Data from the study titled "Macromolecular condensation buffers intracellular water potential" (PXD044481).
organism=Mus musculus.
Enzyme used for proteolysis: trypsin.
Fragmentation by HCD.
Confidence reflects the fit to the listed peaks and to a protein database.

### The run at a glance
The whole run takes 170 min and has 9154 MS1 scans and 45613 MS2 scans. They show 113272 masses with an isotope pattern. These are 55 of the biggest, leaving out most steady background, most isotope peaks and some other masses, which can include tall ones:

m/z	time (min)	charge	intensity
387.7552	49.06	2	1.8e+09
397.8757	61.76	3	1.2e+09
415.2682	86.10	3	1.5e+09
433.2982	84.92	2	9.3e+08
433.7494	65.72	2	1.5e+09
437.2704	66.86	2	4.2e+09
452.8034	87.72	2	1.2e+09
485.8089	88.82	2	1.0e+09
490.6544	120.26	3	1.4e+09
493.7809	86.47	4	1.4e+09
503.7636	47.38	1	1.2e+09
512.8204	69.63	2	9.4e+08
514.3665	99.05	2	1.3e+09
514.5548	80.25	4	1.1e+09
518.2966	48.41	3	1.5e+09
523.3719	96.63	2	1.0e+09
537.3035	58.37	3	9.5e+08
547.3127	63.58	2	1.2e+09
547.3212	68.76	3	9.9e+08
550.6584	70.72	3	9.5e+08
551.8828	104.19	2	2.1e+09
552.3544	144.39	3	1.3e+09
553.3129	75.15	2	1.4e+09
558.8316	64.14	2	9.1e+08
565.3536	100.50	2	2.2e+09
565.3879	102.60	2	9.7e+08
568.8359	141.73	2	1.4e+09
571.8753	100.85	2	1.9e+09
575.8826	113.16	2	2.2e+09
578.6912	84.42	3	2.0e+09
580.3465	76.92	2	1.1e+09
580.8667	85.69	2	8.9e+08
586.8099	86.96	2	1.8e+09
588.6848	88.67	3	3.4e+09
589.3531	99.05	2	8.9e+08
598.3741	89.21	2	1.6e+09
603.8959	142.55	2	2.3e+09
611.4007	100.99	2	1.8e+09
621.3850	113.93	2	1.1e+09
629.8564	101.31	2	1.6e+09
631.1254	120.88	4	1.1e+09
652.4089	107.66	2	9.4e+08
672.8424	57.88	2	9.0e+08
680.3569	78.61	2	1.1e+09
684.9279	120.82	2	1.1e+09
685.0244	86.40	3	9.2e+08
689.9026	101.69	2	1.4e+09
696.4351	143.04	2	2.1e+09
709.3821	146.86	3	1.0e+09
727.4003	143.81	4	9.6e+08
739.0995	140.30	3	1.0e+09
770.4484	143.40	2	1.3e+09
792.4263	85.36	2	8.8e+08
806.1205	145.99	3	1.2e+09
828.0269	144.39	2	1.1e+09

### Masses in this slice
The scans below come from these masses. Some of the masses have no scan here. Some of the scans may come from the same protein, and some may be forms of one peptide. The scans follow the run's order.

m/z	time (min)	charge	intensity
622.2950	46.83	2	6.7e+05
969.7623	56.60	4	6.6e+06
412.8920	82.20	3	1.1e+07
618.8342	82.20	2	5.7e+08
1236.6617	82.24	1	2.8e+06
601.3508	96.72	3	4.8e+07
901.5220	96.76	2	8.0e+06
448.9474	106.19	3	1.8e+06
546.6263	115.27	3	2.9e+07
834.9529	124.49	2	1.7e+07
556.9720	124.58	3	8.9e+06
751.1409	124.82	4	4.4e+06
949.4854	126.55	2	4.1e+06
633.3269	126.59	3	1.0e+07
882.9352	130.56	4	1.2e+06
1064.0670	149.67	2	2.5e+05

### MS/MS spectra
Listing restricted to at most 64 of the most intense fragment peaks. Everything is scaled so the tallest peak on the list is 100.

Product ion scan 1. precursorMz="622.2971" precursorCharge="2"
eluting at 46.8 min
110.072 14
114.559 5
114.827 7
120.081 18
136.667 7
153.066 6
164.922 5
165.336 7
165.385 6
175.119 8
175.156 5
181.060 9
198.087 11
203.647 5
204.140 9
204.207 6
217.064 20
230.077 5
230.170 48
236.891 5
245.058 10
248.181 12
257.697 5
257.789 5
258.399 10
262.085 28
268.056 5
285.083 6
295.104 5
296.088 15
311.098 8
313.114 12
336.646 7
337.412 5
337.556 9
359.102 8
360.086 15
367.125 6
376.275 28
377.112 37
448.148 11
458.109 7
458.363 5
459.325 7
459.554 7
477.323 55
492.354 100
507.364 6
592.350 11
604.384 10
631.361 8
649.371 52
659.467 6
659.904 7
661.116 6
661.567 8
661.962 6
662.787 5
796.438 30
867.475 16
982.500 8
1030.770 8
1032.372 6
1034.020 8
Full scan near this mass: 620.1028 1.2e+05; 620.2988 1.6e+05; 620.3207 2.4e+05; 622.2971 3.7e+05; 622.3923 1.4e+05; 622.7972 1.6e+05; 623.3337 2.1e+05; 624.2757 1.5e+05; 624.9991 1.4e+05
Suggested sequence: M(+15.99)NDAFGDTK(+229.16) - 99%
Protein: Transcription intermediary factor 1-beta (Trim28, Q62318)
Assignments: imm. F at 120.081, b2-CH4SO at 198.087, cleaved tag at 230.170, b2-NH3 at 245.058, b2 at 262.085, b3-CH4SO at 313.114, b3-H2O at 359.102, b3-NH3 at 360.086, y1 at 376.275, b3 at 377.112, b4 at 448.148, y2 at 477.323, y3 at 592.350, y4-H2O at 631.361, y4 at 649.371, y5 at 796.438, y6 at 867.475, y7 at 982.500

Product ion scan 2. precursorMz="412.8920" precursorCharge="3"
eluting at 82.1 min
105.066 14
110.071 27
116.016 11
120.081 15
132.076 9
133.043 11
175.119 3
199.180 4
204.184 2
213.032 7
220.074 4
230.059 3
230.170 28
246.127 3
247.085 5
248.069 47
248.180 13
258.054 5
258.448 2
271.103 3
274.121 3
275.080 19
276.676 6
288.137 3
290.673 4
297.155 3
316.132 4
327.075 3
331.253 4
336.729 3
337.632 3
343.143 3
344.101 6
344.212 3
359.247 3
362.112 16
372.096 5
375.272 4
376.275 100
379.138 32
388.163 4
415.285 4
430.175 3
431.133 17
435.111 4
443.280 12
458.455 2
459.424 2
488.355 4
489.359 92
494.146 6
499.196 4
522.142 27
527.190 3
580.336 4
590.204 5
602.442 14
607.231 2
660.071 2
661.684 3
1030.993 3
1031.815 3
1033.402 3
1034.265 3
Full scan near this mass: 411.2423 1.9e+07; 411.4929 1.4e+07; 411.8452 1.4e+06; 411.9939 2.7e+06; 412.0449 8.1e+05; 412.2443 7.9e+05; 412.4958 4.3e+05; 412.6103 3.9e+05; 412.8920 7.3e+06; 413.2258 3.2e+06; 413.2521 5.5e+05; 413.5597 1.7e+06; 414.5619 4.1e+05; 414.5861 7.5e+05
Suggested sequence: SC(+57.02)NC(+57.02)LLLK(+229.16) - 99%
Protein: Alpha-enolase (Eno1, P17182)
Assignments: imm. C(cam) at 133.043, a2 at 220.074, b2-H2O at 230.059, cleaved tag at 230.170, int(C(+57.02)L-CO) at 246.127, int(C(+57.02)N-CO) at 247.085, b2 at 248.069, int(C(+57.02)L) at 274.121, int(C(+57.02)N) at 275.080, b3-H2O at 344.101, y1-NH3 at 359.247, b3 at 362.112, y1 at 376.275, int(NC(+57.02)L) at 388.163, int(C(+57.02)NC(+57.02)) at 435.111, y2 at 489.359, a4 at 494.146, b4 at 522.142, y3 at 602.442

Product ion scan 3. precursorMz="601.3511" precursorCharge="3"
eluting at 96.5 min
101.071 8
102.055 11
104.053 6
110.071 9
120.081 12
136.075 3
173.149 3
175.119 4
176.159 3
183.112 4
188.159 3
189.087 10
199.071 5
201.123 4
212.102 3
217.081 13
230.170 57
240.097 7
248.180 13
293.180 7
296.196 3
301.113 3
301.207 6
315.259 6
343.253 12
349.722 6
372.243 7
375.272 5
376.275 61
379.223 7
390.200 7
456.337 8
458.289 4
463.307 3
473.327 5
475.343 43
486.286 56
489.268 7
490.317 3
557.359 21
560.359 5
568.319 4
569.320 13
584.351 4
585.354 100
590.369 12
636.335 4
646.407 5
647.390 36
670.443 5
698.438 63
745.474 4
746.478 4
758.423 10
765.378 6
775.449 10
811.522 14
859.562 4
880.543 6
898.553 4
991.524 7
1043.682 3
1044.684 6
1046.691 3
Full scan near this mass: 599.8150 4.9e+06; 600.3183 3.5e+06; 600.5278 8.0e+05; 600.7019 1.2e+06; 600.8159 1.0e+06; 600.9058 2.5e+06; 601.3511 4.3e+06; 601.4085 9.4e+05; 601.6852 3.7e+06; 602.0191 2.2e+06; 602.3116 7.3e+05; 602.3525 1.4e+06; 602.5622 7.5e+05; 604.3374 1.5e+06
Suggested sequence: (+229.16)-AANVLLSEQGDVK(+229.16) - 99%
Protein: Serine/threonine-protein kinase 25 (Stk25, Q9Z2W1) (or a close relative)
Assignments: imm. Q at 101.071, imm. E at 102.055, int(LS-H2O) at 183.112, int(SE-CO) at 189.087, int(SE-H2O) at 199.071, int(LS) at 201.123, int(SE) at 217.081, cleaved tag at 230.170, int(QGD) at 301.113, b1 at 301.207, b2 at 372.243, y1 at 376.275, y5-H2O++ at 379.223, a3 at 458.289, y2 at 475.343, b3 at 486.286, a4 at 557.359, b4 at 585.354, y3 at 590.369, y4 at 647.390, a5 at 670.443, b5 at 698.438, y5-NH3 at 758.423, y5 at 775.449, b6 at 811.522, b7-H2O at 880.543, b7 at 898.553, y7 at 991.524

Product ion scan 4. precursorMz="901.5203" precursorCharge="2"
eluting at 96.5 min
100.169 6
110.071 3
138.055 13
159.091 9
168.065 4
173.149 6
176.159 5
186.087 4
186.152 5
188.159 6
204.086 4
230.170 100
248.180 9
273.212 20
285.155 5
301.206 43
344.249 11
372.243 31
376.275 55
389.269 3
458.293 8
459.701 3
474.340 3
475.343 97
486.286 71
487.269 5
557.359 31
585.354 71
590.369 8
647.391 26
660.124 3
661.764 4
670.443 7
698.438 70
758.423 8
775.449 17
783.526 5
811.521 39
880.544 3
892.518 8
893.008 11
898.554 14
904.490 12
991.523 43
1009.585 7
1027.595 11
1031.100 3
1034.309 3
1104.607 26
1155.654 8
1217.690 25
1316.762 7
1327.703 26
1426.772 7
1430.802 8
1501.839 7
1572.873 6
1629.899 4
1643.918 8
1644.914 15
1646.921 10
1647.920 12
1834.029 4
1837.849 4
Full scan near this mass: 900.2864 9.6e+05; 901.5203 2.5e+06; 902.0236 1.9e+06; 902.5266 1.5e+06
Same neutral mass as scan 3, in a different charge state and at about the same time. Shared peaks include scan 3's b6, b7, y1, y2, y3, y4, y5 and y7.
Suggested sequence: (+229.16)-AANVLLSEQGDVK(+229.16) - 99%
Protein: Serine/threonine-protein kinase 25 (Stk25, Q9Z2W1) (or a close relative)
Assignments: int(AN) at 186.087, cleaved tag at 230.170, a1 at 273.212, int(ANV) at 285.155, b1 at 301.206, a2 at 344.249, b2 at 372.243, y1 at 376.275, a3 at 458.293, y2 at 475.343, b3 at 486.286, a4 at 557.359, b4 at 585.354, y3 at 590.369, y4 at 647.391, a5 at 670.443, b5 at 698.438, y5-NH3 at 758.423, y5 at 775.449, a6 at 783.526, b6 at 811.521, b7-H2O at 880.544, p-H2O++ at 892.518, p-NH3++ at 893.008, b7 at 898.554, y6 at 904.490, y7 at 991.523, b8-H2O at 1009.585, b8 at 1027.595, y8 at 1104.607, b9 at 1155.654, y9 at 1217.690, y10 at 1316.762, b11 at 1327.703, b12 at 1426.772, y11 at 1430.802, y12 at 1501.839

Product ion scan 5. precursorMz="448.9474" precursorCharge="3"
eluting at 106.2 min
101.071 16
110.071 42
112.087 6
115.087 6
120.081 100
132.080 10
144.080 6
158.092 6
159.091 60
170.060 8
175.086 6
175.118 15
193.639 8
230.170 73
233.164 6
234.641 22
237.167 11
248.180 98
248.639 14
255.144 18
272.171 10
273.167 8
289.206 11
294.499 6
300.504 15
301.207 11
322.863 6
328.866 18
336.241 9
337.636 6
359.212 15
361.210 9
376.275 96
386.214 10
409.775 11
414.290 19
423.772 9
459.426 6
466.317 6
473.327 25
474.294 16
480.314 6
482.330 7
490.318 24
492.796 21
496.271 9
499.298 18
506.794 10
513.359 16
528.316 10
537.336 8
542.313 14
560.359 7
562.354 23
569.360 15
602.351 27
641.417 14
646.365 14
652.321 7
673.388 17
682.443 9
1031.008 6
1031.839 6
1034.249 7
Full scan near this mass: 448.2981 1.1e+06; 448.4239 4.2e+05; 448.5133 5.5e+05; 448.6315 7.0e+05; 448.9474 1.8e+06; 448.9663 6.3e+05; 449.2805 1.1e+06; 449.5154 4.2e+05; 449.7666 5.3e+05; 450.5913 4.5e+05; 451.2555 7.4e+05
Suggested sequence: (+229.16)-RLSLFLNPR - 99%
Protein: Myeloid differentiation primary response protein MyD88 (Myd88, P22366)
Assignments: imm. R-NH3 at 112.087, imm. F at 120.081, y1-NH3 at 158.092, y1 at 175.118, b1++ at 193.639, cleaved tag at 230.170, y2-NH3 at 255.144, y2 at 272.171, y3 at 386.214, b5++ at 423.772, b6++ at 480.314, b2-NH3 at 482.330, y4 at 499.298, b7++ at 537.336, b3-NH3 at 569.360, y5 at 646.365, b4-NH3 at 682.443

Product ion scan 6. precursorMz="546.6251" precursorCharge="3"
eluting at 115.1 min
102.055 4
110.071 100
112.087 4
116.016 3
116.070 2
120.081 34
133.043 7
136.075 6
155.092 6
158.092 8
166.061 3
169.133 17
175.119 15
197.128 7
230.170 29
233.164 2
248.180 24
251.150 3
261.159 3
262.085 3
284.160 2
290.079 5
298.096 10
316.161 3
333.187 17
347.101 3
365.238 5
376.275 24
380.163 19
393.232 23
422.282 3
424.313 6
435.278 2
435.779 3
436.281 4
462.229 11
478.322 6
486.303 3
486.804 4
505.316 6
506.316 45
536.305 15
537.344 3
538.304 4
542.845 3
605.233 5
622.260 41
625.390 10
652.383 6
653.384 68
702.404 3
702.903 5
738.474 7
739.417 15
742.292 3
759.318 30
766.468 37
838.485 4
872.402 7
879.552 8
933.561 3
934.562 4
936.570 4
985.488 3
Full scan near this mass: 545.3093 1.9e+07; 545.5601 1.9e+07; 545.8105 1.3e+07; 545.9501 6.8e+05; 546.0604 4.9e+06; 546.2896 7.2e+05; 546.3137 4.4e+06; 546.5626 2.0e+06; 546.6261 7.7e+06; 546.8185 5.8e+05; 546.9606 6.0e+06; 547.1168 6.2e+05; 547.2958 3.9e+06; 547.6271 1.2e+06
Suggested sequence: (+229.16)-YLFLIHC(+57.02)EGTR - 99%
Protein: 1-acyl-sn-glycerol-3-phosphate acyltransferase delta (Agpat4, Q8K4X7)
Assignments: imm. E at 102.055, imm. H at 110.071, imm. R-NH3 at 112.087, imm. F at 120.081, imm. C(cam) at 133.043, imm. Y at 136.075, y1-NH3 at 158.092, y1 at 175.119, cleaved tag at 230.170, int(LF-CO) at 233.164, int(IH) at 251.150, int(LF) at 261.159, int(C(+57.02)E-CO) at 262.085, int(C(+57.02)E) at 290.079, int(HC(+57.02)) at 298.096, y3-NH3 at 316.161, y3 at 333.187, int(C(+57.02)EG) at 347.101, a1 at 365.238, y6++ at 380.163, b1 at 393.232, y4 at 462.229, a2 at 478.322, b2 at 506.316, y5-NH3 at 605.233, y5 at 622.260, a3 at 625.390, b3 at 653.384, a4 at 738.474, y6-NH3 at 742.292, y6 at 759.318, b4 at 766.468, y7 at 872.402, b5 at 879.552, y8 at 985.488

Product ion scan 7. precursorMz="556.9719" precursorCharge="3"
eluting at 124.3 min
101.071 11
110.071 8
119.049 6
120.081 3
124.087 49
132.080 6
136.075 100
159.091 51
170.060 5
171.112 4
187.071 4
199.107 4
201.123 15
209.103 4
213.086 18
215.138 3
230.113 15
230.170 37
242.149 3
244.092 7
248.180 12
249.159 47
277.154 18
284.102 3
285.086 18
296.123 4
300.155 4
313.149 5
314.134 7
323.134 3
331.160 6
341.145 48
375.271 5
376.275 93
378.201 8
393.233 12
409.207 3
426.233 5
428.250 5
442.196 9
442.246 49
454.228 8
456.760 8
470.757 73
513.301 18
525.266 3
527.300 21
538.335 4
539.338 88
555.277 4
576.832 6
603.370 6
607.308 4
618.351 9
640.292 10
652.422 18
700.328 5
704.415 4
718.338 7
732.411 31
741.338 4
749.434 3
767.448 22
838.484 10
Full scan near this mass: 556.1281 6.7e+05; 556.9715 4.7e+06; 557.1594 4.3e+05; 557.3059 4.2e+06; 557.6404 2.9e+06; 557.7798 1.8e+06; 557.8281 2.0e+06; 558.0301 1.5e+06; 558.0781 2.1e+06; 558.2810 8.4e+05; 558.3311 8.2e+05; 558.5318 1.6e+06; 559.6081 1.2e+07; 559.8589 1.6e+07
Suggested sequence: YITPDQLADLYK(+229.16) - 99%
Protein: Alpha-enolase (Eno1, P17182)
Assignments: imm. Q at 101.071, imm. Y at 136.075, cleaved tag at 230.170, a2 at 249.159, b2 at 277.154, int(TPD-H2O) at 296.123, int(LAD) at 300.155, int(TPD) at 314.134, int(PDQ) at 341.145, y1 at 376.275, b3 at 378.201, int(PDQL) at 454.228, int(PDQLA) at 525.266, y2 at 539.338, int(PDQLAD) at 640.292, y3 at 652.422, b6-H2O at 700.328, b6 at 718.338, y4-H2O at 749.434, y4 at 767.448, y5 at 838.484

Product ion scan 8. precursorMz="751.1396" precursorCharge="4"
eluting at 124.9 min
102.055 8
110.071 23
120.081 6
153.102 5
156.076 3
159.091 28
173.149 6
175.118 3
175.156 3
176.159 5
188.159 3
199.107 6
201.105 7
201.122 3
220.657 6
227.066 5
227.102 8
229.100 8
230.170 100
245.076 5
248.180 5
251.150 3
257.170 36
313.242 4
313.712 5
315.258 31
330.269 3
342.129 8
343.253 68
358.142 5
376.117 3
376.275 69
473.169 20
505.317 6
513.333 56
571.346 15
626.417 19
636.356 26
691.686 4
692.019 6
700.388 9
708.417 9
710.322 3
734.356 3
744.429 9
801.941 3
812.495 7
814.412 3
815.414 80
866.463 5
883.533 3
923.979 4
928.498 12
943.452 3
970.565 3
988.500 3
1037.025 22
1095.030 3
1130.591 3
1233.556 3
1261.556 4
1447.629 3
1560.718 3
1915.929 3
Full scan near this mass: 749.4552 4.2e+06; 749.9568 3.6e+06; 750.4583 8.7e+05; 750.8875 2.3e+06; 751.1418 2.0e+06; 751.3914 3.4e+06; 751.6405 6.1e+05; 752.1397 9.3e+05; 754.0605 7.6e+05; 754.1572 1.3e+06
Suggested sequence: (+229.16)-IPMEDIPEDEDK(+229.16)C(+57.02)SAWLHK(+229.16) with an M+1 precursor - 99%
Protein: 1-acyl-sn-glycerol-3-phosphate acyltransferase delta (Agpat4, Q8K4X7)
Assignments: imm. E at 102.055, imm. H at 110.071, imm. W at 159.091, int(PE-CO) at 199.107, int(PM-CO) at 201.105, int(ED-H2O) at 227.066, int(PE) at 227.102, int(PM) at 229.100, cleaved tag at 230.170, int(ED) at 245.076, int(LH) at 251.150, y2++ at 257.170, y3++ at 313.712, a1 at 315.258, int(PED) at 342.129, b1 at 343.253, int(PME) at 358.142, int(MED) at 376.117, y1 at 376.275, int(PMED) at 473.169, y2 at 513.333, b3 at 571.346, y3 at 626.417, y13+++ at 691.686, y13+++ isotope at 692.019, b4 at 700.388, y8++ at 744.429, y9++ at 801.941, y4 at 812.495, b5 at 815.414, y10++ at 866.463, y5 at 883.533, y11++ at 923.979, b6 at 928.498, int(PEDEDK(+229.16)) at 943.452, y6 at 970.565, y12++ at 988.500, y13++ at 1037.025, b15++ at 1095.030, y7 at 1130.591

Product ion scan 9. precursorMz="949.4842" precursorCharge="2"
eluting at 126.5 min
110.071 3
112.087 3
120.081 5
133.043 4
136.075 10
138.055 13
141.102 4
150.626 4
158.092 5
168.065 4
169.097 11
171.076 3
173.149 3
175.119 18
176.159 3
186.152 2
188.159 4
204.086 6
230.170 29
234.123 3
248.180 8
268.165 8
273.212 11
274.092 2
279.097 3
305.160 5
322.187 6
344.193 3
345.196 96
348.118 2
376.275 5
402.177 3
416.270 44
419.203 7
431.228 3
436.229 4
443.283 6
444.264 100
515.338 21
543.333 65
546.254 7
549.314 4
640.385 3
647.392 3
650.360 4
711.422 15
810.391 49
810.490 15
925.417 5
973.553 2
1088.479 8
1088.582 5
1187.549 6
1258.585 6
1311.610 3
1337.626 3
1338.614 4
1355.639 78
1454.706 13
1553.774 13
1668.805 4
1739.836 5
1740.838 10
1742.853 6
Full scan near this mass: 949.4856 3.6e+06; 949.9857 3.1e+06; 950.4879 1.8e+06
Suggested sequence: (+229.16)-DVVPAVYDC(+57.02)TLNFR - 99%
Protein: 1-acyl-sn-glycerol-3-phosphate acyltransferase delta (Agpat4, Q8K4X7)
Assignments: imm. R-NH3 at 112.087, imm. F at 120.081, imm. C(cam) at 133.043, imm. Y at 136.075, int(PA-CO) at 141.102, y1-NH3 at 158.092, int(PA) at 169.097, y1 at 175.119, cleaved tag at 230.170, int(VPA) at 268.165, int(YD) at 279.097, y2-NH3 at 305.160, y2 at 322.187, b1 at 345.196, a2 at 416.270, y3-NH3 at 419.203, int(PAVY) at 431.228, y3 at 436.229, b2 at 444.264, a3 at 515.338, b3 at 543.333, int(PAVYD) at 546.254, y4 at 549.314, b4 at 640.385, y5 at 650.360, b5 at 711.422, y6 at 810.391, b6 at 810.490, y7 at 925.417, b7 at 973.553, y8 at 1088.479, b8 at 1088.582, y9 at 1187.549, y10 at 1258.585, y11-H2O at 1337.626, y11-NH3 at 1338.614, y11 at 1355.639, y12 at 1454.706, y13 at 1553.774

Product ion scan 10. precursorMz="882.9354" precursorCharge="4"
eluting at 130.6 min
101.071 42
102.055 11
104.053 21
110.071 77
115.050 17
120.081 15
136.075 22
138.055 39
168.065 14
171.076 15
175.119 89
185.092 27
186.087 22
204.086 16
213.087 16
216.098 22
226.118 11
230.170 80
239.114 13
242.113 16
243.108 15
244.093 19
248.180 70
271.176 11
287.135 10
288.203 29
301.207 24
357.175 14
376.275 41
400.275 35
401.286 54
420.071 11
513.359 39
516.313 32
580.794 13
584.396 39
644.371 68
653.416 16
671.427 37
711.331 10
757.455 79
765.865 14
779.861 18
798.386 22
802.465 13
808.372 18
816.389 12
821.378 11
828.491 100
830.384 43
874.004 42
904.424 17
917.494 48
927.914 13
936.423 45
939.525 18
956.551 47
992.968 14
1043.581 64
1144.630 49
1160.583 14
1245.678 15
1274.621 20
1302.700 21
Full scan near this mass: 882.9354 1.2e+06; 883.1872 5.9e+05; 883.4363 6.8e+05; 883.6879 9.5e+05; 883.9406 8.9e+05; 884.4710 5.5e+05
Suggested sequence: (+229.16)-AVLASMDNENM(+15.99)HTPDIGGQGTTSQAIQDIIR - 99%
Protein: Isocitrate dehydrogenase [NAD] subunit gamma 1, mitochondrial (Idh3g, P70404)
Assignments: imm. Q at 101.071, imm. E at 102.055, imm. M at 104.053, imm. H at 110.071, int(GG) at 115.050, y1 at 175.119, int(PD-CO) at 185.092, int(GQ) at 186.087, int(PD) at 213.087, int(SQ) at 216.098, cleaved tag at 230.170, int(HT) at 239.114, int(GGQ) at 243.108, int(NE) at 244.093, y2-NH3 at 271.176, int(QGT) at 287.135, y2 at 288.203, b1 at 301.207, int(IQD) at 357.175, b2 at 400.275, y3 at 401.286, b3 at 513.359, y4 at 516.313, b4 at 584.396, y5 at 644.371, b5-H2O at 653.416, b5 at 671.427, y6 at 757.455, b12++ at 779.861, b6 at 802.465, b13-H2O++ at 821.378, y7 at 828.491, b13++ at 830.384, b7 at 917.494, b15-NH3++ at 927.914, b15++ at 936.423, y8-NH3 at 939.525, y8 at 956.551, b16++ at 992.968, y9 at 1043.581, y10 at 1144.630, b9 at 1160.583, y11 at 1245.678, b10 at 1274.621, y12 at 1302.700

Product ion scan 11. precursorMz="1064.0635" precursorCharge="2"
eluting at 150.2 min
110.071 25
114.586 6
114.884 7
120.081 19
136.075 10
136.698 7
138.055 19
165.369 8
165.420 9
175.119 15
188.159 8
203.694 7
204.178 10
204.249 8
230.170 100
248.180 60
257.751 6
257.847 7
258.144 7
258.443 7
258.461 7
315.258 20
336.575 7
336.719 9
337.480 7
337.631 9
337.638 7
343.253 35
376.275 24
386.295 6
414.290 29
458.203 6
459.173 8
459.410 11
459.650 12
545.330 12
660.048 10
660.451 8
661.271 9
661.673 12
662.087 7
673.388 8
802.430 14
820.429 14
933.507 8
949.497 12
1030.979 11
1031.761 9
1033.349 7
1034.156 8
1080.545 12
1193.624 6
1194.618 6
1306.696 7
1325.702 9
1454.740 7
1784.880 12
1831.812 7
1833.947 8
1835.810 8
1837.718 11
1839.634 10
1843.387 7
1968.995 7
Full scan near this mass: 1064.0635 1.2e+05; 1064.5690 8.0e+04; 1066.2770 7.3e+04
Suggested sequence: (+229.16)-LAMQEFMILPVGASSFR with an M+1 precursor - 65%
Protein: Alpha-enolase (Eno1, P17182), if the peptide is right
Assignments: imm. F at 120.081, y1 at 175.119, cleaved tag at 230.170, a1 at 315.258, b1 at 343.253, a2 at 386.295, b2 at 414.290, b3 at 545.330, b4 at 673.388, b5 at 802.430, y8 at 820.429, y9 at 933.507, b6 at 949.497, b7 at 1080.545, b8 at 1193.624, b8 isotope at 1194.618, b9 at 1306.696

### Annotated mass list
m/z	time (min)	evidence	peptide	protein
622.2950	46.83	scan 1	M(+15.99)NDAFGDTK(+229.16)	Trim28
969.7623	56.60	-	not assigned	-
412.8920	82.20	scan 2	SC(+57.02)NC(+57.02)LLLK(+229.16)	Eno1
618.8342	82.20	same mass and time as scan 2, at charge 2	SC(+57.02)NC(+57.02)LLLK(+229.16)	Eno1
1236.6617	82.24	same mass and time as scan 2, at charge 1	SC(+57.02)NC(+57.02)LLLK(+229.16)	Eno1
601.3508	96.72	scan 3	(+229.16)-AANVLLSEQGDVK(+229.16)	Stk25 (or a close relative)
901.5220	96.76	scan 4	(+229.16)-AANVLLSEQGDVK(+229.16)	Stk25 (or a close relative)
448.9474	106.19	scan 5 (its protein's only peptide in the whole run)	(+229.16)-RLSLFLNPR	Myd88 (rests on one peptide)
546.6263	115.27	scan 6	(+229.16)-YLFLIHC(+57.02)EGTR	Agpat4
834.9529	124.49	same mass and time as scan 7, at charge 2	YITPDQLADLYK(+229.16)	Eno1
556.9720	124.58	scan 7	YITPDQLADLYK(+229.16)	Eno1
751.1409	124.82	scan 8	(+229.16)-IPMEDIPEDEDK(+229.16)C(+57.02)SAWLHK(+229.16) with an M+1 precursor	Agpat4
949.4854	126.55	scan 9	(+229.16)-DVVPAVYDC(+57.02)TLNFR	Agpat4
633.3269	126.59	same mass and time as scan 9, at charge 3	(+229.16)-DVVPAVYDC(+57.02)TLNFR	Agpat4
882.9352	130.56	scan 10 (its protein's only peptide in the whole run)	(+229.16)-AVLASMDNENM(+15.99)HTPDIGGQGTTSQAIQDIIR	Idh3g (rests on one peptide)
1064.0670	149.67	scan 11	(+229.16)-LAMQEFMILPVGASSFR with an M+1 precursor (uncertain)	Eno1, if the peptide is right

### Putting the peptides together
- Scans 2 and 7: 2 peptides of Alpha-enolase (Eno1, P17182). These scans cover residues 270-281 and 336-343 of its 434 residues. Scan 11 may belong here too.
- Scans 6, 8 and 9: 3 peptides of 1-acyl-sn-glycerol-3-phosphate acyltransferase delta (Agpat4, Q8K4X7). These scans cover residues 169-179, 220-233 and 258-276 of its 378 residues.